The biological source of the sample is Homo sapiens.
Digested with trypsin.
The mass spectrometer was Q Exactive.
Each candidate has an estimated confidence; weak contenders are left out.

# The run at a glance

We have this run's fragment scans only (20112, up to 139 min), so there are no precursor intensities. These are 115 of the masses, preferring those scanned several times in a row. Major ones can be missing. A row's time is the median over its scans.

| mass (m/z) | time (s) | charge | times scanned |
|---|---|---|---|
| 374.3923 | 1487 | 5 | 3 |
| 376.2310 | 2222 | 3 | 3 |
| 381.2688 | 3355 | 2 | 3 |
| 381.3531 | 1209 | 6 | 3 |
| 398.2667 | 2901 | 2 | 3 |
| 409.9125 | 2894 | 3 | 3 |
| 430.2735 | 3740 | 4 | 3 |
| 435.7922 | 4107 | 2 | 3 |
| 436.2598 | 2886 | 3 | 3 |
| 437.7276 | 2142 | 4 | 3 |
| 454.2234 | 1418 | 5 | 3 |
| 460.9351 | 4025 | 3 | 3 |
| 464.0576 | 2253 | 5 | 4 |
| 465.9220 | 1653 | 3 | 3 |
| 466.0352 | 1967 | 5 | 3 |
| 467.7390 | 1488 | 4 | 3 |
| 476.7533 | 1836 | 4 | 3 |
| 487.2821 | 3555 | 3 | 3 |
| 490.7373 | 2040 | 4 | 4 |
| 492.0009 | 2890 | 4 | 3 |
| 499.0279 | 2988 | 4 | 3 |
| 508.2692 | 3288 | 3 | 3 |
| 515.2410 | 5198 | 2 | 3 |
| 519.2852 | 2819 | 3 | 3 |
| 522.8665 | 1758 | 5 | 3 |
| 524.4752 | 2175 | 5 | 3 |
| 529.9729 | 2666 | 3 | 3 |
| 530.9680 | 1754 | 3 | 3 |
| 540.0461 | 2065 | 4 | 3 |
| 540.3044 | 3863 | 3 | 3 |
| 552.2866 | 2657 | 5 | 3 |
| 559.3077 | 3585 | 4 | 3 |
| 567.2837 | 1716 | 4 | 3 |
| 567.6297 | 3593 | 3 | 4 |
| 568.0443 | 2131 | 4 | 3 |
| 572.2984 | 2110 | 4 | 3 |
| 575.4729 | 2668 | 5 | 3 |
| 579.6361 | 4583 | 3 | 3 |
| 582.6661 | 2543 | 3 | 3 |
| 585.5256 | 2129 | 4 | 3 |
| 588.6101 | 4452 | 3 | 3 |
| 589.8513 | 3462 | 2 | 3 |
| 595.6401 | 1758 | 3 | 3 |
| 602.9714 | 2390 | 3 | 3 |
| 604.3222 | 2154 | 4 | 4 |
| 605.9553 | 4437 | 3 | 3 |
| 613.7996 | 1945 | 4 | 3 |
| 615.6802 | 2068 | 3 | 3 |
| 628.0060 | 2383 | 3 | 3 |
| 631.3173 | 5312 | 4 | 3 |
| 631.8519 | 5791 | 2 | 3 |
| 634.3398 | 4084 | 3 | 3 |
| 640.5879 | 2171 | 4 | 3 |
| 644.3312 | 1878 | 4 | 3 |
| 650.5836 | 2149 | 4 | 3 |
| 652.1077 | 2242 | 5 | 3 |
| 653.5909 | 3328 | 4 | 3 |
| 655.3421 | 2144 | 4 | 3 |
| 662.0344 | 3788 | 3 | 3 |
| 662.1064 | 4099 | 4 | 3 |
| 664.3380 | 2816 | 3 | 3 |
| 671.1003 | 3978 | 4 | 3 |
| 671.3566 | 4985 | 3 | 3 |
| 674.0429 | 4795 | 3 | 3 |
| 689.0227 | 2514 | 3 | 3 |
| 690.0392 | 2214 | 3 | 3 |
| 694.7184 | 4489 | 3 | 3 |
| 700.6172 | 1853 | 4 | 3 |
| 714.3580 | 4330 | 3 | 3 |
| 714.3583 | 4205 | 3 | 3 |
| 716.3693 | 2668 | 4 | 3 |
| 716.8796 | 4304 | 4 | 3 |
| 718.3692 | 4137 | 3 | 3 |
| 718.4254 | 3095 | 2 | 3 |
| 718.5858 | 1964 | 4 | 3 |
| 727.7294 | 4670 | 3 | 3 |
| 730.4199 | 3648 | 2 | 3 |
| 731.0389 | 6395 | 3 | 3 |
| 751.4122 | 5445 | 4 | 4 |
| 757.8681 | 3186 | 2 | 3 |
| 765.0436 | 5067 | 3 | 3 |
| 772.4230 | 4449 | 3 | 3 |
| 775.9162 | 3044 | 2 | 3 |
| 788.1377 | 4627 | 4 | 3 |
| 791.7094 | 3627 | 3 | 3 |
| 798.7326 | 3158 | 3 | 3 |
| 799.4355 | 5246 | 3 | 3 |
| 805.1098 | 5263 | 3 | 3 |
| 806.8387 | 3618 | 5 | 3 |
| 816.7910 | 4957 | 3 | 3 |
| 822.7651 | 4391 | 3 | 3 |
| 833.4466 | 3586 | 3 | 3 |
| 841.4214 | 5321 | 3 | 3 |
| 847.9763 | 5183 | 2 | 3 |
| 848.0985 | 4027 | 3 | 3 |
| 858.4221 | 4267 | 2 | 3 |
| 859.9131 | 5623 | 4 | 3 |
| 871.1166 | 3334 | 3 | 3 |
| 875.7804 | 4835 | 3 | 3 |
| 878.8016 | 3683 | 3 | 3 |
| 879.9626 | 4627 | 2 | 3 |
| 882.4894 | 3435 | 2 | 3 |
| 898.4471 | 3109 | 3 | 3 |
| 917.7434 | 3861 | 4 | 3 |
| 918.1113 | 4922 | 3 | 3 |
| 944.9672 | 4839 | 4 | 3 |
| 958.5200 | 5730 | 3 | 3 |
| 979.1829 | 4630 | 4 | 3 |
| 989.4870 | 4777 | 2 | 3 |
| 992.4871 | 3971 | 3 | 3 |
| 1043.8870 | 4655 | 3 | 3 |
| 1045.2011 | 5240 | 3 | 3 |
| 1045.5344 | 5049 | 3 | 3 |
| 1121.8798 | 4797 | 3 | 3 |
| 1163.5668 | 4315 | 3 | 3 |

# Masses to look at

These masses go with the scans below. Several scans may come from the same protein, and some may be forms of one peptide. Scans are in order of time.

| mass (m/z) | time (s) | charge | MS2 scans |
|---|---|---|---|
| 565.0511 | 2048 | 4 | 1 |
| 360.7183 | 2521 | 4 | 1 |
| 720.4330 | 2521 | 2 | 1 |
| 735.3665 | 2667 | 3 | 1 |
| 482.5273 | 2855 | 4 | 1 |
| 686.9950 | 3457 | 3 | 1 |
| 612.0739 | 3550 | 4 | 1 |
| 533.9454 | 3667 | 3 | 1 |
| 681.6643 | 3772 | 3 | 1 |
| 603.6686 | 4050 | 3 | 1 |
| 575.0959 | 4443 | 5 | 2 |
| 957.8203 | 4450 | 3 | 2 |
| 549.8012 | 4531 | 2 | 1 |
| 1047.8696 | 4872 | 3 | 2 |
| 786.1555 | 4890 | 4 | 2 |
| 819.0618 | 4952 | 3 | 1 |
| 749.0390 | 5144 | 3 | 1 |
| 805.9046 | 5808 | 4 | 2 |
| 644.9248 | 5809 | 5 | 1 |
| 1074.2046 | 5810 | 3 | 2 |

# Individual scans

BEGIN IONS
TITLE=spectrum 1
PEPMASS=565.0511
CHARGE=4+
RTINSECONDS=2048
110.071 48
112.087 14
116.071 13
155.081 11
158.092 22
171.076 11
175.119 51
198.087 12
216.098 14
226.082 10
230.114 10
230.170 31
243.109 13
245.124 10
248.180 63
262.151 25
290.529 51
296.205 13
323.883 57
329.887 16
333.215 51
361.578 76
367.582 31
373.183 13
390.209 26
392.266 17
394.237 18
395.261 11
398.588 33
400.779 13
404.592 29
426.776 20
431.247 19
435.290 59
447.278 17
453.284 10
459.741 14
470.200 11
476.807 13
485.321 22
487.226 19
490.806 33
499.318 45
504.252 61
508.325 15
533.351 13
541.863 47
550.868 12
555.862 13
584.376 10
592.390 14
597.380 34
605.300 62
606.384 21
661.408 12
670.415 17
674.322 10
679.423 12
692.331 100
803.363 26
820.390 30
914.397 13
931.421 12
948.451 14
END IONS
Annotated peaks: 175.119 (y1 +R); 262.151 (y2 +S); 390.209 (y3 +Q); 504.252 (y4 +N); 605.300 (y5 +T); 692.331 (y6 +S); 820.390 (y7 +Q); 948.451 (y8 +Q); 400.779 (b3^2 +(tmt)-RK(tmt)G); 158.092 (y1-17); 245.124 (y2-17); 373.183 (y3-17); 487.226 (y4-17); 674.322 (y6-18); 803.363 (y7-17); 931.421 (y8-17); 392.266 (b3-17^2); 435.290 (b4-98^2); 499.318 (b5-98^2); 555.862 (b6-98^2); 606.384 (b7-98^2); 670.415 (b8-98^2); 198.087 (internal-QS-18); 216.098 (internal-QS); 230.114 (internal-TQ); 243.109 (internal-NQ); 112.087 (immonium R-17); 230.170 (intact tag)
Top candidate: (tmt)-RK(tmt)GS(ph)QITQQSTNQSR
Confidence in the match: 99%
Other candidates: nothing close
Protein: Cyclin-dependent kinase 9 (CDK9, P50750)

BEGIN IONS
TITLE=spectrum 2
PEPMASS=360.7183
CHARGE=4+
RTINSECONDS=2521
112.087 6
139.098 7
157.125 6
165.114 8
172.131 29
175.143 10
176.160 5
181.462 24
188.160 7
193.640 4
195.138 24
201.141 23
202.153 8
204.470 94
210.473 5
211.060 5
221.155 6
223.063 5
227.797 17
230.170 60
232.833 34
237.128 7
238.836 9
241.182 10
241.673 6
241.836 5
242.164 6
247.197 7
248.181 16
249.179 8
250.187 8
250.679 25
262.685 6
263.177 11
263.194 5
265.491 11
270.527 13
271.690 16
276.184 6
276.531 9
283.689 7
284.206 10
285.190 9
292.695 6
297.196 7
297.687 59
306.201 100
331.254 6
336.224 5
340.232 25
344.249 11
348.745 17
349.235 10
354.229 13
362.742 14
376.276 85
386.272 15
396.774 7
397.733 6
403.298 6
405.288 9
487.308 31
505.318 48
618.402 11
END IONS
Annotated peaks: 376.276 (y1 +K(tmt)); 505.318 (y2 +E); 618.402 (y3 +L); 386.272 (b1 +(tmt)-R); 193.640 (b1^2); 271.690 (b2^2 +R); 181.462 (b2^3); 237.128 (b3^3 +S(ph)); 487.308 (y2-18); 262.685 (b2-18^2); 263.177 (b2-17^2); 306.201 (b3-98^2); 362.742 (b4-98^2); 336.224 (precursor-98^4); 112.087 (immonium R-17); 230.170 (intact tag)
Top candidate: (tmt)-RRS(ph)ILEK(tmt)
Confidence in the match: 99%
Other candidates: nothing close
Protein: FYVE, RhoGEF and PH domain-containing protein 1 (FGD1, P98174)

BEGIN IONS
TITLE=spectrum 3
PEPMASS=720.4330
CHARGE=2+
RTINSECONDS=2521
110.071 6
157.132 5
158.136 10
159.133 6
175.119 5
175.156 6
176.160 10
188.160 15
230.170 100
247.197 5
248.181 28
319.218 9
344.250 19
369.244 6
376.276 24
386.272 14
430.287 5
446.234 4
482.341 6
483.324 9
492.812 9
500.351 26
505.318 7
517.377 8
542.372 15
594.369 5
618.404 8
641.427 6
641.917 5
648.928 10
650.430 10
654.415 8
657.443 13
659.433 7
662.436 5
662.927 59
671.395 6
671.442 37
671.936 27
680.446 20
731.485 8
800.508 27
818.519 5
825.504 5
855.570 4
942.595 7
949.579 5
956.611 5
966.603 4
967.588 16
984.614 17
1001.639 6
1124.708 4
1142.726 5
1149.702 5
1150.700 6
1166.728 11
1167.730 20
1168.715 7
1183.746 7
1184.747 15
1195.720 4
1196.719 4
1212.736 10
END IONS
Same neutral mass as scan 2, in a different charge state and at about the same time. Recurring here: that scan's b1, y1, y2 and y3.
Annotated peaks: 376.276 (y1 +K(tmt)); 505.318 (y2 +E); 618.404 (y3 +L); 731.485 (y4 +I); 386.272 (b1 +(tmt)-R); 542.372 (b2 +R); 800.508 (y5-98); 956.611 (y6-98); 966.603 (b6-98); 671.442 (precursor-98^2); 230.170 (intact tag)
Top candidate: (tmt)-RRS(ph)ILEK(tmt)
Confidence in the match: 90%
Other candidates: nothing close
Protein: FYVE, RhoGEF and PH domain-containing protein 1 (FGD1, P98174)

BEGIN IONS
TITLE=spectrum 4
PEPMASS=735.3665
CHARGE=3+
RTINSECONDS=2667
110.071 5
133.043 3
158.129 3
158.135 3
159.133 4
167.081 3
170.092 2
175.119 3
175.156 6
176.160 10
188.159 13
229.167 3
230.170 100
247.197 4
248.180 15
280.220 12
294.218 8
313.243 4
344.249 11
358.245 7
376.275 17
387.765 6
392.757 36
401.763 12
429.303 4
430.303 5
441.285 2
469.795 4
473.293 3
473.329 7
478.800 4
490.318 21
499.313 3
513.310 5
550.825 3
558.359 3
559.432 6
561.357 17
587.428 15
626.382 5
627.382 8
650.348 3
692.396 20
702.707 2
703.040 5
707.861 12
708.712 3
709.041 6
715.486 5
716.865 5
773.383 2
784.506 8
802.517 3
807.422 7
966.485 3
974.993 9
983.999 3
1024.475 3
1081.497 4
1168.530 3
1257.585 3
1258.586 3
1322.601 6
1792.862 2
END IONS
Annotated peaks: 376.275 (y1 +K(tmt)); 490.318 (y2 +N); 561.357 (y3 +A); 692.396 (y4 +M); 807.422 (y5 +D); 1024.475 (y7 +GC(cam)); 1081.497 (y8 +G); 1168.530 (y9 +S); 1322.601 (y11 +PG); 587.428 (b1 +(tmt)-K(tmt)); 294.218 (b1^2); 715.486 (b2 +Q); 358.245 (b2^2); 473.293 (y2-17); 784.506 (b3-98); 392.757 (b3-98^2); 441.285 (b4-98^2); 469.795 (b5-98^2); 513.310 (b6-98^2); 650.348 (b9-98^2); 707.861 (b10-98^2); 773.383 (b11-98^2); 559.432 (a1); 702.707 (precursor-98^3); 133.043 (immonium C(cam)); 230.170 (intact tag); 703.040 (precursor-98^3 iso1)
Top candidate: (tmt)-K(tmt)QS(ph)PGSGGC(cam)DMANK(tmt)
Confidence in the match: 99%
Other candidates: nothing close
Protein: KATNB1-like protein 1 (KATNBL1, Q9H079)

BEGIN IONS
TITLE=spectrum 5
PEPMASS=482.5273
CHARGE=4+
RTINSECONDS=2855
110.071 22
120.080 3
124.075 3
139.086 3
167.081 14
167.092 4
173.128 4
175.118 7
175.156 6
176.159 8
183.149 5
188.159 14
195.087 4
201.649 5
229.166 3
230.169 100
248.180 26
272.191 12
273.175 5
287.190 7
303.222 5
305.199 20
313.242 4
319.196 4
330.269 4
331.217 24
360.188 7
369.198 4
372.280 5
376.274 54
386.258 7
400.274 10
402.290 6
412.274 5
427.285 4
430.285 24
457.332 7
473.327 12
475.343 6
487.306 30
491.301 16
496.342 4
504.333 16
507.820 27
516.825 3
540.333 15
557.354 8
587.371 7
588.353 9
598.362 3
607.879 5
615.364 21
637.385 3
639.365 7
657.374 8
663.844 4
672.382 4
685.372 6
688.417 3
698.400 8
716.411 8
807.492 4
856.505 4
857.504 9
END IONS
Annotated peaks: 376.274 (y1 +K(tmt)); 491.301 (y2 +D); 588.353 (y3 +P); 331.217 (b1 +(tmt)-T); 430.285 (b2 +V); 487.306 (b3 +G); 615.364 (b4 +Q); 716.411 (b5 +T); 657.374 (y4-98); 507.820 (y5-98^2); 557.354 (y6-98^2); 607.879 (y7-98^2); 412.274 (b2-18); 698.400 (b5-18); 303.222 (a1); 402.290 (a2); 587.371 (a4); 688.417 (a5); 230.169 (intact tag)
Top candidate: (tmt)-TVGQTVK(tmt)S(ph)PDK(tmt)
Confidence in the match: 99%
Other candidates: nothing close
Protein: KATNB1-like protein 1 (KATNBL1, Q9H079)

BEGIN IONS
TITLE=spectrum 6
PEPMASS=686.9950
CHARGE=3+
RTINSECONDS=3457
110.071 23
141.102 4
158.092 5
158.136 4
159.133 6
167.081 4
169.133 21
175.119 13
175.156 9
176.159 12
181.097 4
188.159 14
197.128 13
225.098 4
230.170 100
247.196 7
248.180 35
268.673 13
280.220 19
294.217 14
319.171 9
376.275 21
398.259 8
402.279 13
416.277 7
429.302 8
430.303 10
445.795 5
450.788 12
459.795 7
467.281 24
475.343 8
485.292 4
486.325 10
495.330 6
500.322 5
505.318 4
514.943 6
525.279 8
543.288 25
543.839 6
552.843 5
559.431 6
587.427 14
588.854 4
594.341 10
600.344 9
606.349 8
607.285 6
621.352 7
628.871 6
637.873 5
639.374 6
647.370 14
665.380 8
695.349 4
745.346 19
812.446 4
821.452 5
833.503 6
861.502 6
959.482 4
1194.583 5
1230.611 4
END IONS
Annotated peaks: 175.119 (y1 +R); 607.285 (y5); 587.427 (b1 +(tmt)-K(tmt)); 294.217 (b1^2); 416.277 (b3^2 +PF); 158.092 (y1-17); 543.288 (y5-64); 450.788 (b4-98^2); 500.322 (b5-98^2); 543.839 (b6-98^2); 559.431 (a1); 230.170 (intact tag)
Top candidate: (tmt)-K(tmt)PFS(ph)VSST(ph)PTM(ox)SR
Confidence in the match: 55%
Other candidates: (tmt)-K(tmt)PFS(ph)VSS(ph)TPTM(ox)SR 15%
Protein: TATA element modulatory factor (TMF1, P82094), if the peptide is right

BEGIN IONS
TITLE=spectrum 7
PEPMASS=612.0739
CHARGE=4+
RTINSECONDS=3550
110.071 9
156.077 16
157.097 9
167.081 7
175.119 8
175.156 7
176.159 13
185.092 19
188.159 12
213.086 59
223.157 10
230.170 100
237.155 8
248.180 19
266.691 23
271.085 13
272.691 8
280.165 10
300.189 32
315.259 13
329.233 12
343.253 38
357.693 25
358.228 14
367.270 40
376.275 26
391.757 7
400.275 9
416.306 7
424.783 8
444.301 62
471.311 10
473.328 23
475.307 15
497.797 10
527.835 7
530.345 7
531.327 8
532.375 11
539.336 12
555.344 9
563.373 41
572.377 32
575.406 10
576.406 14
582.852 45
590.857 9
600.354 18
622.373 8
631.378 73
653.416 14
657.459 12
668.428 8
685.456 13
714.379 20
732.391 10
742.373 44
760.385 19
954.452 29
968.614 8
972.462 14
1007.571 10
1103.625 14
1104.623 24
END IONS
Annotated peaks: none
Top candidate: no confident match

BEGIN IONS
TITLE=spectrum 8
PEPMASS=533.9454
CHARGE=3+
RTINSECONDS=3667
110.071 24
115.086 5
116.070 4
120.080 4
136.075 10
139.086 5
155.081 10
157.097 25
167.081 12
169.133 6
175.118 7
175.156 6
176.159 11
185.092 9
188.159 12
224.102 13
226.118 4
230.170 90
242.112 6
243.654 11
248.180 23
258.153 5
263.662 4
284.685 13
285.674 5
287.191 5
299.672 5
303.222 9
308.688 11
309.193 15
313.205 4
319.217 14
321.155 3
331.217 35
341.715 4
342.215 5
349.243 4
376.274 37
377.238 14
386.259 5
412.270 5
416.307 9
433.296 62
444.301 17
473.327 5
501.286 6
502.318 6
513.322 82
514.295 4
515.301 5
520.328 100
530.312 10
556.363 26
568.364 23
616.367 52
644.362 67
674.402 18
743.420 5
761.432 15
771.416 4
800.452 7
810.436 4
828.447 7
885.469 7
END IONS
Annotated peaks: 376.274 (y1 +K(tmt)); 433.296 (y2 +G); 520.328 (y3 +S); 309.193 (y4^2 +P); 674.402 (y5 +G); 761.432 (y6 +S); 331.217 (b1 +(tmt)-T); 444.301 (b2 +L); 502.318 (y3-18); 743.420 (y6-18); 513.322 (b3-98); 644.362 (b4-98); 828.447 (b6-98); 885.469 (b7-98); 303.222 (a1); 416.307 (a2); 501.286 (precursor-98^3); 155.081 (internal-GP); 157.097 (internal-PS-28); 167.081 (internal-PS-18); 185.092 (internal-PS); 224.102 (internal-PSG-18); 242.112 (internal-PSG); 230.170 (intact tag)
Top candidate: (tmt)-TLS(ph)MPSGPSGK(tmt)
Confidence in the match: 99%
Other candidates: nothing close
Protein: Guanine nucleotide exchange factor subunit RIC1 (RIC1, Q4ADV7)

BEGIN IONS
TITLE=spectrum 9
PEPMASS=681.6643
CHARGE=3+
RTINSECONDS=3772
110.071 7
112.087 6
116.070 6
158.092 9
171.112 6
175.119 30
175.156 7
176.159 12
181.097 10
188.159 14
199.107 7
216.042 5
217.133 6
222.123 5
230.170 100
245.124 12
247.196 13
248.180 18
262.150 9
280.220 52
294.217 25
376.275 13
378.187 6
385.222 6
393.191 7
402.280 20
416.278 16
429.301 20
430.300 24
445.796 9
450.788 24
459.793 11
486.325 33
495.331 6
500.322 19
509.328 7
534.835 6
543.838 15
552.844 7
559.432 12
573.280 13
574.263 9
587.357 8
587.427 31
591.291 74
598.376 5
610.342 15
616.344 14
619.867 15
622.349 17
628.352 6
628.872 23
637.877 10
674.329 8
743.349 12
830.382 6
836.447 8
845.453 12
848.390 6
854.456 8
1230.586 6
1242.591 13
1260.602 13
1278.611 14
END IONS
Annotated peaks: 175.119 (y1 +R); 262.150 (y2 +S); 393.191 (y3 +M); 591.291 (y5 +PT); 587.427 (b1 +(tmt)-K(tmt)); 294.217 (b1^2); 416.278 (b3^2 +PF); 158.092 (y1-17); 245.124 (y2-17); 573.280 (y5-18); 574.263 (y5-17); 674.329 (y6-98); 848.390 (y8-98); 450.788 (b4-98^2); 500.322 (b5-98^2); 543.838 (b6-98^2); 587.357 (b7-98^2); 559.432 (a1); 112.087 (immonium R-17); 230.170 (intact tag)
Top candidate: (tmt)-K(tmt)PFS(ph)VSST(ph)PTMSR
Confidence in the match: 85%
Other candidates: (tmt)-K(tmt)PFSVS(ph)ST(ph)PTMSR 5%
Protein: TATA element modulatory factor (TMF1, P82094)

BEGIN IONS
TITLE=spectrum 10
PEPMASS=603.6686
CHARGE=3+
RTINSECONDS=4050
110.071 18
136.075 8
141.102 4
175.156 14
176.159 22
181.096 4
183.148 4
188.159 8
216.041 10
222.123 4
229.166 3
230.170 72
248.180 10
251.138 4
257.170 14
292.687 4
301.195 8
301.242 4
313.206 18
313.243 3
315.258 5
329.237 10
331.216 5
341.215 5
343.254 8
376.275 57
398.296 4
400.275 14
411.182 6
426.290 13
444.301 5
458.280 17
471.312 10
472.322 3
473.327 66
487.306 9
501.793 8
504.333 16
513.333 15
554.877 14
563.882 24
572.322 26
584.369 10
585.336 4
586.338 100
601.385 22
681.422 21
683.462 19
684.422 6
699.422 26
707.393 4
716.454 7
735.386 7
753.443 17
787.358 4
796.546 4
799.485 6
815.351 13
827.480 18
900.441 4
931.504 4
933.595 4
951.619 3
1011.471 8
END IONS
Annotated peaks: 376.275 (y1 +K(tmt)); 504.333 (y2 +Q); 601.385 (y3 +P); 301.195 (y3^2); 329.237 (b1 +(tmt)-V); 400.275 (b2 +A); 471.312 (b3 +A); 586.338 (b4 +D); 699.422 (b5 +L); 827.480 (b6 +Q); 487.306 (y2-17); 684.422 (y4-98); 301.242 (a1); 799.485 (a6); 230.170 (intact tag)
Top candidate: (tmt)-VAADLQLST(ph)PQK(tmt)
Confidence in the match: 75%
Other candidates: (tmt)-VAADLQLS(ph)TPQK(tmt) 20%
Protein: Zinc finger protein 644 (ZNF644, Q9H582)

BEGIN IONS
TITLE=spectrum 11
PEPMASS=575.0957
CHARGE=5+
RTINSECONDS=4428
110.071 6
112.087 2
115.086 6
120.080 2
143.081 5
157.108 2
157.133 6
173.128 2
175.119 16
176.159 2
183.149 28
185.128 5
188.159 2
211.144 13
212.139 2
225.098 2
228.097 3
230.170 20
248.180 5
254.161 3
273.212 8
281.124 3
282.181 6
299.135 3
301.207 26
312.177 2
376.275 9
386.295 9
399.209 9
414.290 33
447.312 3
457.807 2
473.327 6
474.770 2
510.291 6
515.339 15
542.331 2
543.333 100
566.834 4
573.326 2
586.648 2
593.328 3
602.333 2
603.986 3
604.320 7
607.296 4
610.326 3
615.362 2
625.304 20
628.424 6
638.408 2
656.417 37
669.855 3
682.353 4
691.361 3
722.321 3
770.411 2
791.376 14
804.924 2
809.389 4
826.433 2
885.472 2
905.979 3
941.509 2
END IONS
Annotated peaks: 175.119 (y1 +R); 312.177 (y2 +H); 399.209 (y3 +S); 625.304 (y5 +PE); 301.207 (b1 +(tmt)-A); 414.290 (b2 +L); 543.333 (b3 +E); 656.417 (b4 +L); 157.108 (y1-18); 607.296 (y5-18); 791.376 (y7-98); 638.408 (b4-18); 273.212 (a1); 386.295 (a2); 515.339 (a3); 628.424 (a4); 115.086 (internal-AA-28); 143.081 (internal-AA); 157.133 (internal-LA-28); 183.149 (internal-LP-28); 185.128 (internal-LA); 211.144 (internal-LP); 225.098 (internal-SH); 254.161 (internal-PR); 282.181 (internal-PLA); 110.071 (immonium H); 112.087 (immonium R-17); 230.170 (intact tag)
Top candidate: (tmt)-ALELPLAASSIPRPRT(ph)PS(ph)PESHR
Confidence in the match: 50%
Other candidates: (tmt)-ALELPLAAS(ph)SIPRPRTPS(ph)PESHR 10%; (tmt)-ALELPLAASS(ph)IPRPRTPS(ph)PESHR 10%; (tmt)-ALELPLAAS(ph)SIPRPRT(ph)PSPESHR 5%
Protein: Microtubule-associated protein 1S (MAP1S, Q66K74), if the peptide is right

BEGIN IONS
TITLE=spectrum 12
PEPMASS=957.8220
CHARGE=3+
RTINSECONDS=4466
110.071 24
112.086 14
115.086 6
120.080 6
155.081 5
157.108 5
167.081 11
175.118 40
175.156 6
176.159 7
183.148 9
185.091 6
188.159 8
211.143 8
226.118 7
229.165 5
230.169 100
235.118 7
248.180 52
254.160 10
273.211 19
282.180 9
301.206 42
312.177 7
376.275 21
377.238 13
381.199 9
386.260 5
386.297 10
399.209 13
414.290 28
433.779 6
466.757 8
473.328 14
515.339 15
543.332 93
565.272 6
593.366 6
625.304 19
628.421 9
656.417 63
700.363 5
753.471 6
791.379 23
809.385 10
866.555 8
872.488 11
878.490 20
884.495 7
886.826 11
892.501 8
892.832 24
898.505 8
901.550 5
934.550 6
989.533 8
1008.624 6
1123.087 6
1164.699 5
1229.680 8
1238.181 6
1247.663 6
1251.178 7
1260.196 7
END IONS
Annotated peaks: 175.118 (y1 +R); 312.177 (y2 +H); 399.209 (y3 +S); 625.304 (y5 +PE); 301.206 (b1 +(tmt)-A); 414.290 (b2 +L); 543.332 (b3 +E); 656.417 (b4 +L); 753.471 (b5 +P); 866.555 (b6 +L); 1008.624 (b8 +AA); 901.550 (b15^2); 157.108 (y1-18); 381.199 (y3-18); 791.379 (y7-98); 273.211 (a1); 386.297 (a2); 515.339 (a3); 628.421 (a4); 183.148 (internal-LP-28); 211.143 (internal-LP); 254.160 (internal-PR); 282.180 (internal-PLA); 110.071 (immonium H); 112.086 (immonium R-17); 230.169 (intact tag)
Top candidate: (tmt)-ALELPLAASSIPRPRT(ph)PS(ph)PESHR
Confidence in the match: 55%
Other candidates: (tmt)-ALELPLAAS(ph)SIPRPRT(ph)PSPESHR 15%; (tmt)-ALELPLAASS(ph)IPRPRT(ph)PSPESHR 10%; (tmt)-ALELPLAAS(ph)SIPRPRTPS(ph)PESHR 10%
Protein: Microtubule-associated protein 1S (MAP1S, Q66K74)

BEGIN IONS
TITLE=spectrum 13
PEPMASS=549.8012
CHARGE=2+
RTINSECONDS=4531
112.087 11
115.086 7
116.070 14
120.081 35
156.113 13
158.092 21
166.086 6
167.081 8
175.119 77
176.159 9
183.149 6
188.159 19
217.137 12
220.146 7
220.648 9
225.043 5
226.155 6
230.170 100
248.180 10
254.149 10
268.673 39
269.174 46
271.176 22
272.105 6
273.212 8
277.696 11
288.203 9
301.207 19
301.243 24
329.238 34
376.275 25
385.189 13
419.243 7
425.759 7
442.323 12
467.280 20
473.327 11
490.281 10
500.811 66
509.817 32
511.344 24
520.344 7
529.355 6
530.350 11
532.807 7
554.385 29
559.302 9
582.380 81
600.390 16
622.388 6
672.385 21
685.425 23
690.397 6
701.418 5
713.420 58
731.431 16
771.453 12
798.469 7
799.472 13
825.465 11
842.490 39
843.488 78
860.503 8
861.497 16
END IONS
Annotated peaks: 175.119 (y1 +R); 288.203 (y2 +I); 419.243 (y3 +M); 490.281 (y4 +A); 329.238 (b1 +(tmt)-V); 442.323 (b2 +L); 158.092 (y1-17); 271.176 (y2-17); 559.302 (y5-98); 672.385 (y6-98); 511.344 (b3-98); 582.380 (b4-98); 713.420 (b5-98); 301.243 (a1); 500.811 (precursor-98^2); 112.087 (immonium R-17); 230.170 (intact tag)
Top candidate: (tmt)-VLS(ph)AMIR
Confidence in the match: 99%
Other candidates: nothing close
Protein: 5-hydroxymethyl-dUMP N-hydrolase (DNPH1, O43598)

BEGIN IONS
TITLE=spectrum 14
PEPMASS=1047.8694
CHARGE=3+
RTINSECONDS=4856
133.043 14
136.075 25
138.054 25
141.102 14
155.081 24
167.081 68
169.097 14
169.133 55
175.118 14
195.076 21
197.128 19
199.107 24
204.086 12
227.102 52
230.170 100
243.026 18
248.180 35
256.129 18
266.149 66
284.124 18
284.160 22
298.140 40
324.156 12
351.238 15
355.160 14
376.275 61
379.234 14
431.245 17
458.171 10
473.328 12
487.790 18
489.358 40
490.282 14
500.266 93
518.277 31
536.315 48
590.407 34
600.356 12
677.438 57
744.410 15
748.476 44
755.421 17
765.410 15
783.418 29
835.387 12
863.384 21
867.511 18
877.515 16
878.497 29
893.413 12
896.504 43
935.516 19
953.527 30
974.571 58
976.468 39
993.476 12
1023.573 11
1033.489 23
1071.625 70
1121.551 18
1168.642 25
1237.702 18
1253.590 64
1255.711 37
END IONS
Annotated peaks: 376.275 (y1 +K(tmt)); 489.358 (y2 +L); 590.407 (y3 +T); 677.438 (y4 +S); 748.476 (y5 +A); 877.515 (y6 +E); 974.571 (y7 +P); 487.790 (y7^2); 1071.625 (y8 +P); 536.315 (y8^2); 1255.711 (y10 +PS); 431.245 (b2 +(tmt)-SN); 863.384 (b6); 976.468 (b7 +L); 1033.489 (b8 +G); 1237.702 (y10-18); 500.266 (b3-98); 765.410 (b6-98); 878.497 (b7-98); 935.516 (b8-98); 835.387 (a6); 266.149 (internal-PPA); 284.124 (internal-GPE); 284.160 (internal-PVS); 298.140 (internal-PEA); 324.156 (internal-PPE); 355.160 (internal-GPEA); 379.234 (internal-PPAL); 458.171 (internal-PEAC(cam)); 133.043 (immonium C(cam)); 230.170 (intact tag)
Top candidate: (tmt)-SNS(ph)PPALGPEAC(cam)PVSLPSPPEASTLK(tmt)
Confidence in the match: 95%
Other candidates: nothing close
Protein: Sharpin (SHARPIN, Q9H0F6)

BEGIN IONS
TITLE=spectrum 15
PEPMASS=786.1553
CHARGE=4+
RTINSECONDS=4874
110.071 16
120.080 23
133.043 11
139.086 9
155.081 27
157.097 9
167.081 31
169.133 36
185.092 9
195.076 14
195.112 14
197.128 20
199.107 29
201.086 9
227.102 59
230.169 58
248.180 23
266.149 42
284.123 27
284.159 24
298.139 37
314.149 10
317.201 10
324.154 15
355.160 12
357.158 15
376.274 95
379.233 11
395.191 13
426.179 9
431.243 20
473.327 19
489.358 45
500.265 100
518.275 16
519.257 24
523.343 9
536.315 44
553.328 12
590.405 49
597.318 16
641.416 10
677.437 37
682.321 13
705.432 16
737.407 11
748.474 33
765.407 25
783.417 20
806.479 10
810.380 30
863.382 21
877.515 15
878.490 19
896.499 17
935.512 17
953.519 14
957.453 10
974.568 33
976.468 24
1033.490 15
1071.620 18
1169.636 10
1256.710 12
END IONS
Same neutral mass as scan 14, in a different charge state and at about the same time. Recurring here: that scan's y2, y3, y4, y5, y6, y7, y8 and y8^2.
Annotated peaks: 376.274 (y1 +K(tmt)); 489.358 (y2 +L); 590.405 (y3 +T); 677.437 (y4 +S); 748.474 (y5 +A); 877.515 (y6 +E); 974.568 (y7 +P); 1071.620 (y8 +P); 536.315 (y8^2); 317.201 (b1 +(tmt)-S); 431.243 (b2 +N); 863.382 (b6); 976.468 (b7 +L); 1033.490 (b8 +G); 500.265 (b3-98); 597.318 (b4-98); 765.407 (b6-98); 878.490 (b7-98); 935.512 (b8-98); 155.081 (internal-GP); 157.097 (internal-PS-28); 167.081 (internal-PS-18); 169.133 (internal-PV-28); 185.092 (internal-PS); 195.112 (internal-PP); 197.128 (internal-PV); 199.107 (internal-PE-28); 201.086 (internal-EA); 227.102 (internal-PE); 266.149 (internal-PPA); 284.123 (internal-GPE); 284.159 (internal-PVS); 298.139 (internal-PEA); 324.154 (internal-PPE); 355.160 (internal-GPEA); 357.158 (internal-C(cam)PV); 379.233 (internal-PPAL); 395.191 (internal-PPEA); 133.043 (immonium C(cam)); 230.169 (intact tag)
Top candidate: (tmt)-SNS(ph)PPALGPEAC(cam)PVSLPSPPEASTLK(tmt)
Confidence in the match: 95%
Other candidates: nothing close
Protein: Sharpin (SHARPIN, Q9H0F6)

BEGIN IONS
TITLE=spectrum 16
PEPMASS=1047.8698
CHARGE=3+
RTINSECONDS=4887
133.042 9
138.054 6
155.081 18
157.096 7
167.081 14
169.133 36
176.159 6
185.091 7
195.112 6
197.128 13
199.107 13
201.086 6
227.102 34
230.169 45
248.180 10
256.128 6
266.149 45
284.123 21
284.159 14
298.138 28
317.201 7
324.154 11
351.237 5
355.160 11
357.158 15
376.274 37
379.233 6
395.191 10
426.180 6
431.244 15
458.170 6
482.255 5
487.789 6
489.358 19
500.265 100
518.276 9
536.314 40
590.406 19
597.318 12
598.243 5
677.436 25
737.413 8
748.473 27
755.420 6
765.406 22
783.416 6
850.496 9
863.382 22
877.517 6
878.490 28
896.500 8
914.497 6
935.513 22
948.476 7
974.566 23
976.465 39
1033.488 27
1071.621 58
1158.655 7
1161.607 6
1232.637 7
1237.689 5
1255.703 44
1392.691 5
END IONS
The same precursor as scan 14. Shared peaks include that scan's y4, y5, y6, y7, y7^2, y8, y8^2 and y10.
Annotated peaks: 376.274 (y1 +K(tmt)); 489.358 (y2 +L); 590.406 (y3 +T); 677.436 (y4 +S); 748.473 (y5 +A); 877.517 (y6 +E); 974.566 (y7 +P); 487.789 (y7^2); 1071.621 (y8 +P); 536.314 (y8^2); 1158.655 (y9 +S); 1255.703 (y10 +P); 317.201 (b1 +(tmt)-S); 431.244 (b2 +N); 598.243 (b3 +S(ph)); 863.382 (b6 +PPA); 976.465 (b7 +L); 1033.488 (b8 +G); 1237.689 (y10-18); 500.265 (b3-98); 597.318 (b4-98); 765.406 (b6-98); 878.490 (b7-98); 935.513 (b8-98); 1161.607 (b10-98); 1232.637 (b11-98); 948.476 (a7); 155.081 (internal-GP); 157.096 (internal-PS-28); 167.081 (internal-PS-18); 169.133 (internal-PV-28); 185.091 (internal-PS); 195.112 (internal-PP); 197.128 (internal-PV); 199.107 (internal-PE-28); 201.086 (internal-EA); 227.102 (internal-PE); 266.149 (internal-PPA); 284.123 (internal-GPE); 284.159 (internal-PVS); 298.138 (internal-PEA); 324.154 (internal-PPE); 355.160 (internal-GPEA); 357.158 (internal-C(cam)PV); 379.233 (internal-PPAL); 395.191 (internal-PPEA); 458.170 (internal-PEAC(cam)); 133.042 (immonium C(cam)); 230.169 (intact tag)
Top candidate: (tmt)-SNS(ph)PPALGPEAC(cam)PVSLPSPPEASTLK(tmt)
Confidence in the match: 99%
Other candidates: nothing close
Protein: Sharpin (SHARPIN, Q9H0F6)

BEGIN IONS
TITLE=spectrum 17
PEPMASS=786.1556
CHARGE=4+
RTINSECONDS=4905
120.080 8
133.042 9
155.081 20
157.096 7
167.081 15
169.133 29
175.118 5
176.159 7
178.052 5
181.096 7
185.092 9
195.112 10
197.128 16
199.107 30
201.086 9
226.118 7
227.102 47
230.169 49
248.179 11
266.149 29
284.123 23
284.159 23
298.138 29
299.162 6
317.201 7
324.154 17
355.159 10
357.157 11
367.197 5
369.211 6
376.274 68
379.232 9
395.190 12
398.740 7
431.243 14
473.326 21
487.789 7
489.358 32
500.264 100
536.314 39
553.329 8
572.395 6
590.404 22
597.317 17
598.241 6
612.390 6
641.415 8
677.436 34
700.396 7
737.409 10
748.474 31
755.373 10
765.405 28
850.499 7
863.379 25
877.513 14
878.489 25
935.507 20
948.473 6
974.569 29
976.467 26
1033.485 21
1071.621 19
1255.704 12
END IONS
Same precursor as scan 15. Recurring here: that scan's y2, y3, y4, y5, y6, y7, y8 and y8^2.
Annotated peaks: 376.274 (y1 +K(tmt)); 489.358 (y2 +L); 590.404 (y3 +T); 677.436 (y4 +S); 748.474 (y5 +A); 877.513 (y6 +E); 974.569 (y7 +P); 487.789 (y7^2); 1071.621 (y8 +P); 536.314 (y8^2); 1255.704 (y10 +PS); 317.201 (b1 +(tmt)-S); 431.243 (b2 +N); 598.241 (b3 +S(ph)); 863.379 (b6 +PPA); 976.467 (b7 +L); 1033.485 (b8 +G); 572.395 (y3-18); 500.264 (b3-98); 597.317 (b4-98); 765.405 (b6-98); 878.489 (b7-98); 935.507 (b8-98); 948.473 (a7); 155.081 (internal-GP); 157.096 (internal-PS-28); 167.081 (internal-PS-18); 169.133 (internal-PV-28); 185.092 (internal-PS); 195.112 (internal-PP); 197.128 (internal-PV); 199.107 (internal-PE-28); 201.086 (internal-EA); 227.102 (internal-PE); 266.149 (internal-PPA); 284.123 (internal-GPE); 284.159 (internal-PVS); 298.138 (internal-PEA); 324.154 (internal-PPE); 355.159 (internal-GPEA); 357.157 (internal-C(cam)PV); 379.232 (internal-PPAL); 395.190 (internal-PPEA); 133.042 (immonium C(cam)); 230.169 (intact tag)
Top candidate: (tmt)-SNS(ph)PPALGPEAC(cam)PVSLPSPPEASTLK(tmt)
Confidence in the match: 99%
Other candidates: nothing close
Protein: Sharpin (SHARPIN, Q9H0F6)

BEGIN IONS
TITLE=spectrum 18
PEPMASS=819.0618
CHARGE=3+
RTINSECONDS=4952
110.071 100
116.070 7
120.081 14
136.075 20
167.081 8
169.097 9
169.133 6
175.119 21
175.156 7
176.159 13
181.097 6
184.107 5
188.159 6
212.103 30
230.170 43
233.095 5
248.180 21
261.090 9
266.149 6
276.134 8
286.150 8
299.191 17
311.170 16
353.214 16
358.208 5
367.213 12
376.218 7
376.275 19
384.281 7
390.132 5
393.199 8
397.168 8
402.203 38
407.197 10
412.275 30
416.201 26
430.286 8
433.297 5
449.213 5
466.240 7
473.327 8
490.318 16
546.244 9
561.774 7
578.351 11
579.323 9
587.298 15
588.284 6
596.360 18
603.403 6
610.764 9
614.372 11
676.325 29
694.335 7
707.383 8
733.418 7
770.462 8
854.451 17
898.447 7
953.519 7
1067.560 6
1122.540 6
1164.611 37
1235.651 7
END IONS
Annotated peaks: none
Top candidate: none found

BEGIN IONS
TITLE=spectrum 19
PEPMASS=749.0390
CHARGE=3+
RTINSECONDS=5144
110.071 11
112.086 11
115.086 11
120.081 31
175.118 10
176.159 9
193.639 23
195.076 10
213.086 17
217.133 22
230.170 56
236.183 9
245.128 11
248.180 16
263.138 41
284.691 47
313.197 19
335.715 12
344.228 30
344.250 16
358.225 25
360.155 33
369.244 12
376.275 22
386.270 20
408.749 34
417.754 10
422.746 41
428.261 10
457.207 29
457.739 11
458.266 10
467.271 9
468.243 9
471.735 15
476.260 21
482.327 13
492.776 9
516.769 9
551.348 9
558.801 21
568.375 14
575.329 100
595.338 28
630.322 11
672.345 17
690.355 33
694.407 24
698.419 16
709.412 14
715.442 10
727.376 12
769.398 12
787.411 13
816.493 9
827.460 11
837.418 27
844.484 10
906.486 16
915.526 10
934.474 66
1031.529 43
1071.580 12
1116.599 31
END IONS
Annotated peaks: 263.138 (y2 +PF); 476.260 (y4 +GR); 575.329 (y5 +V); 690.355 (y6 +D); 837.418 (y7 +F); 934.474 (y8 +P); 1031.529 (y9 +P); 386.270 (b1 +(tmt)-R); 193.639 (b1^2); 471.735 (b5^2); 245.128 (y2-18); 672.345 (y6-18); 482.327 (b2-17); 568.375 (b3-98); 284.691 (b3-98^2); 715.442 (b4-98); 358.225 (b4-98^2); 844.484 (b5-98); 422.746 (b5-98^2); 915.526 (b6-98); 458.266 (b6-98^2); 1116.599 (b8-98); 558.801 (b8-98^2); 313.197 (internal-VGR); 360.155 (internal-PFD); 457.207 (internal-PPFD); 112.086 (immonium R-17); 120.081 (immonium F); 230.170 (intact tag)
Top candidate: (tmt)-RLS(ph)FEASNPPFDVGRPF
Confidence in the match: 99%
Other candidates: nothing close
Protein: Transmembrane protein 131 (TMEM131, Q92545)

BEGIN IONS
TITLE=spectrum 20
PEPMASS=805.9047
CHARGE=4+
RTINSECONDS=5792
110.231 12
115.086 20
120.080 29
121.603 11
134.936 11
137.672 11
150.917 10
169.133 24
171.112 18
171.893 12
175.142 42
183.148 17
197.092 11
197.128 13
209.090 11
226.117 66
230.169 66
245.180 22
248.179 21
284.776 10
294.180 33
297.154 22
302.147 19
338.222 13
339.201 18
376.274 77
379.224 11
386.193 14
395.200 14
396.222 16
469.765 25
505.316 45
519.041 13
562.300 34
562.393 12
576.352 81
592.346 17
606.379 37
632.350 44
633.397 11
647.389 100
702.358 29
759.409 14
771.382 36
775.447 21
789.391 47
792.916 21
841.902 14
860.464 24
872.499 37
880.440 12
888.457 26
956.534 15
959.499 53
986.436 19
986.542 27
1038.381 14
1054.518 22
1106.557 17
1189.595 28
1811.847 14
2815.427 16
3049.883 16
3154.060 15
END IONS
Annotated peaks: 376.274 (y1 +K(tmt)); 505.316 (y2 +E); 576.352 (y3 +A); 647.389 (y4 +A); 775.447 (y5 +Q); 872.499 (y6 +P); 986.542 (y7 +N); 562.300 (b4); 986.436 (b8); 379.224 (y5-18^2); 702.358 (b6-98); 789.391 (b7-98); 888.457 (b8-98); 959.499 (b9-98); 1106.557 (b10-98); 171.112 (internal-VA); 226.117 (internal-PQ); 297.154 (internal-PQA); 339.201 (internal-PLQ); 396.222 (internal-PLQG); 120.080 (immonium F); 230.169 (intact tag)
Top candidate: (tmt)-SSGTAS(ph)SVAFT(ph)PLQGLEIVNPQAAEK(tmt)
Confidence in the match: 85%
Other candidates: (tmt)-SSGTASS(ph)VAFT(ph)PLQGLEIVNPQAAEK(tmt) 10%
Protein: U4/U6 small nuclear ribonucleoprotein Prp31 (PRPF31, Q8WWY3)

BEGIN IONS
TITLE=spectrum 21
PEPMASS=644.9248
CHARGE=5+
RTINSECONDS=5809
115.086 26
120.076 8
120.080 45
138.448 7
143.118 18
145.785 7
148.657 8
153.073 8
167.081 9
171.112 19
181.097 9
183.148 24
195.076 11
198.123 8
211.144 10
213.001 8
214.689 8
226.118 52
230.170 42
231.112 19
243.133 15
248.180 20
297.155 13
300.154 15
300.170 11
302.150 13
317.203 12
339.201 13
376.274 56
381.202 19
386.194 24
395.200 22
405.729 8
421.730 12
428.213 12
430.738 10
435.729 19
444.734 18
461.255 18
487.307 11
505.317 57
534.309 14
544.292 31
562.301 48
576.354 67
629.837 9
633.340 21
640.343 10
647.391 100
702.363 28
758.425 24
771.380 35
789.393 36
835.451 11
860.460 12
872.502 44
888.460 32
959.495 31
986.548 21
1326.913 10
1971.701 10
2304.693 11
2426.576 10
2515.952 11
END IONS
The same neutral mass as scan 20, in a different charge state and at about the same time. The peaks in common include that scan's b4, y1, y2, y3, y4, y6 and y7.
Annotated peaks: 376.274 (y1 +K(tmt)); 505.317 (y2 +E); 576.354 (y3 +A); 647.391 (y4 +A); 872.502 (y6 +PQ); 986.548 (y7 +N); 317.203 (b1 +(tmt)-S); 461.255 (b3 +SG); 562.301 (b4 +T); 633.340 (b5 +A); 487.307 (y2-18); 758.425 (y5-17); 534.309 (y8-18^2); 544.292 (b4-18); 702.363 (b6-98); 789.393 (b7-98); 888.460 (b8-98); 959.495 (b9-98); 143.118 (internal-VA-28); 171.112 (internal-VA); 183.148 (internal-PL-28); 198.123 (internal-PQ-28); 211.144 (internal-PL); 226.118 (internal-PQ); 243.133 (internal-LE); 297.155 (internal-PQA); 300.154 (internal-GLE); 339.201 (internal-PLQ); 428.213 (internal-QGLE); 120.080 (immonium F); 230.170 (intact tag)
Top candidate: (tmt)-SSGTAS(ph)SVAFT(ph)PLQGLEIVNPQAAEK(tmt)
Confidence in the match: 80%
Other candidates: (tmt)-SSGTASS(ph)VAFT(ph)PLQGLEIVNPQAAEK(tmt) 15%
Protein: U4/U6 small nuclear ribonucleoprotein Prp31 (PRPF31, Q8WWY3)

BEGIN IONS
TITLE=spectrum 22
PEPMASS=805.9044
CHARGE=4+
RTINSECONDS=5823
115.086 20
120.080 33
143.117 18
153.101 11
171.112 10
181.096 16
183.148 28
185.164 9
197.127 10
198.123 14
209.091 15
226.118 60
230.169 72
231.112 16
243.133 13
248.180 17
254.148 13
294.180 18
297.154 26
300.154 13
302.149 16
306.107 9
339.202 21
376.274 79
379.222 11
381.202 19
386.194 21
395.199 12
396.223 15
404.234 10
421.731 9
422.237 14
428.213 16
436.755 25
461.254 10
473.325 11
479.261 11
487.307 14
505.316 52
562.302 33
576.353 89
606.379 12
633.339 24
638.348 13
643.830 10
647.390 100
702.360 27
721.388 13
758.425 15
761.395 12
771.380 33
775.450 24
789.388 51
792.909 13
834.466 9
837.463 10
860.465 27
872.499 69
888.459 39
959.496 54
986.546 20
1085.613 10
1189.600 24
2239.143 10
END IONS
Same precursor as scan 20. Recurring here: that scan's b4, y1, y2, y3, y4, y5, y6 and y7.
Annotated peaks: 376.274 (y1 +K(tmt)); 505.316 (y2 +E); 576.353 (y3 +A); 647.390 (y4 +A); 775.450 (y5 +Q); 872.499 (y6 +P); 436.755 (y6^2); 986.546 (y7 +N); 1085.613 (y8 +V); 404.234 (b2 +(tmt)-SS); 461.254 (b3 +G); 562.302 (b4 +T); 633.339 (b5 +A); 487.307 (y2-18); 758.425 (y5-17); 379.222 (y5-18^2); 702.360 (b6-98); 789.388 (b7-98); 888.459 (b8-98); 959.496 (b9-98); 143.117 (internal-VA-28); 171.112 (internal-VA); 198.123 (internal-PQ-28); 226.118 (internal-PQ); 243.133 (internal-LE); 297.154 (internal-PQA); 300.154 (internal-GLE); 339.202 (internal-PLQ); 396.223 (internal-PLQG); 428.213 (internal-QGLE); 638.348 (internal-PLQGLE); 120.080 (immonium F); 230.169 (intact tag)
Top candidate: (tmt)-SSGTAS(ph)SVAFT(ph)PLQGLEIVNPQAAEK(tmt)
Confidence in the match: 75%
Other candidates: (tmt)-SSGTASS(ph)VAFT(ph)PLQGLEIVNPQAAEK(tmt) 25%
Protein: U4/U6 small nuclear ribonucleoprotein Prp31 (PRPF31, Q8WWY3)

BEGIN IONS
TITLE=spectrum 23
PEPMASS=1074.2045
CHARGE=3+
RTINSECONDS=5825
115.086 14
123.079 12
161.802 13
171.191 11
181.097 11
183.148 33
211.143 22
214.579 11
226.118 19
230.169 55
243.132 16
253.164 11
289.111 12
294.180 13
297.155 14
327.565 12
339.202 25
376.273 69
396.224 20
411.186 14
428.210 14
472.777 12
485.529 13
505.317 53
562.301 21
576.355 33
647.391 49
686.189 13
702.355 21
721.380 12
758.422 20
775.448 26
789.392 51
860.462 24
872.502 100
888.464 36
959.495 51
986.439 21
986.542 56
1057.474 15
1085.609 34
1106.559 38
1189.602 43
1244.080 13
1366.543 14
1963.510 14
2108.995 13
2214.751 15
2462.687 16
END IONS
The same neutral mass as scan 20, in a different charge state. The peaks in common include scan 20's b8, y1, y2, y3, y4, y5, y6 and y7.
Annotated peaks: 376.273 (y1 +K(tmt)); 505.317 (y2 +E); 253.164 (y2^2); 576.355 (y3 +A); 647.391 (y4 +A); 775.448 (y5 +Q); 872.502 (y6 +P); 986.542 (y7 +N); 1085.609 (y8 +V); 562.301 (b4); 986.439 (b8); 1057.474 (b9 +A); 758.422 (y5-17); 702.355 (b6-98); 789.392 (b7-98); 888.464 (b8-98); 959.495 (b9-98); 1106.559 (b10-98); 183.148 (internal-PL-28); 211.143 (internal-PL); 226.118 (internal-PQ); 243.132 (internal-LE); 297.155 (internal-PQA); 339.202 (internal-PLQ); 396.224 (internal-PLQG); 428.210 (internal-QGLE); 230.169 (intact tag)
Top candidate: (tmt)-SSGTAS(ph)SVAFT(ph)PLQGLEIVNPQAAEK(tmt)
Confidence in the match: 80%
Other candidates: (tmt)-SSGTASS(ph)VAFT(ph)PLQGLEIVNPQAAEK(tmt) 15%
Protein: U4/U6 small nuclear ribonucleoprotein Prp31 (PRPF31, Q8WWY3)

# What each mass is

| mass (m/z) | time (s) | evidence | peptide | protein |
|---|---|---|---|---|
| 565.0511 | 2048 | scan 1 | (tmt)-RK(tmt)GS(ph)QITQQSTNQSR | CDK9 |
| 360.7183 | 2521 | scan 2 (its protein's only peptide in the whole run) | (tmt)-RRS(ph)ILEK(tmt) | FGD1 (rests on one peptide) |
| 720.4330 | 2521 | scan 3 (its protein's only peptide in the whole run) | (tmt)-RRS(ph)ILEK(tmt) | FGD1 (rests on one peptide) |
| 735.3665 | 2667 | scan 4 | (tmt)-K(tmt)QS(ph)PGSGGC(cam)DMANK(tmt) | KATNBL1 |
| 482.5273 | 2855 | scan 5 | (tmt)-TVGQTVK(tmt)S(ph)PDK(tmt) | KATNBL1 |
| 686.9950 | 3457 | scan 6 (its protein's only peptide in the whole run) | (tmt)-K(tmt)PFS(ph)VSST(ph)PTM(ox)SR (uncertain) | TMF1, if the peptide is right (rests on one peptide) |
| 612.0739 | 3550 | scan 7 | unlabelled | - |
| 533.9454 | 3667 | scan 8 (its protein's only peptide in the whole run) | (tmt)-TLS(ph)MPSGPSGK(tmt) | RIC1 (rests on one peptide) |
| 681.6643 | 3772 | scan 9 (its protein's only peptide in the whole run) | (tmt)-K(tmt)PFS(ph)VSST(ph)PTMSR (site uncertain) | TMF1 (rests on one peptide) |
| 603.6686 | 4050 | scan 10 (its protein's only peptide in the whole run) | (tmt)-VAADLQLST(ph)PQK(tmt) (site uncertain) | ZNF644 (rests on one peptide) |
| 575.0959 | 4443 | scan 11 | (tmt)-ALELPLAASSIPRPRT(ph)PS(ph)PESHR (uncertain) | MAP1S, if the peptide is right |
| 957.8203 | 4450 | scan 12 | (tmt)-ALELPLAASSIPRPRT(ph)PS(ph)PESHR (site uncertain) | MAP1S |
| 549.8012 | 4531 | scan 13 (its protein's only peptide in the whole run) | (tmt)-VLS(ph)AMIR | DNPH1 (rests on one peptide) |
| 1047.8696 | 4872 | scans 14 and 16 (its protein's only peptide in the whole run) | (tmt)-SNS(ph)PPALGPEAC(cam)PVSLPSPPEASTLK(tmt) | SHARPIN (rests on one peptide) |
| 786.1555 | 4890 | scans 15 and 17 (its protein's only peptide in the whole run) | (tmt)-SNS(ph)PPALGPEAC(cam)PVSLPSPPEASTLK(tmt) | SHARPIN (rests on one peptide) |
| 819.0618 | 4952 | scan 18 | unlabelled | - |
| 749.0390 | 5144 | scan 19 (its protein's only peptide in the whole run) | (tmt)-RLS(ph)FEASNPPFDVGRPF | TMEM131 (rests on one peptide) |
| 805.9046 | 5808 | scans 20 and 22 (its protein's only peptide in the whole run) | (tmt)-SSGTAS(ph)SVAFT(ph)PLQGLEIVNPQAAEK(tmt) (site uncertain) | PRPF31 (rests on one peptide) |
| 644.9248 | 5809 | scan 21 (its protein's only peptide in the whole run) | (tmt)-SSGTAS(ph)SVAFT(ph)PLQGLEIVNPQAAEK(tmt) (site uncertain) | PRPF31 (rests on one peptide) |
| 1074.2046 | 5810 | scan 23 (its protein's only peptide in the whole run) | (tmt)-SSGTAS(ph)SVAFT(ph)PLQGLEIVNPQAAEK(tmt) (site uncertain) | PRPF31 (rests on one peptide) |

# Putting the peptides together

- Scans 4 and 5: 2 peptides of KATNB1-like protein 1 (KATNBL1, Q9H079). These scans cover residues 54-64 and 87-100 of its 304 residues.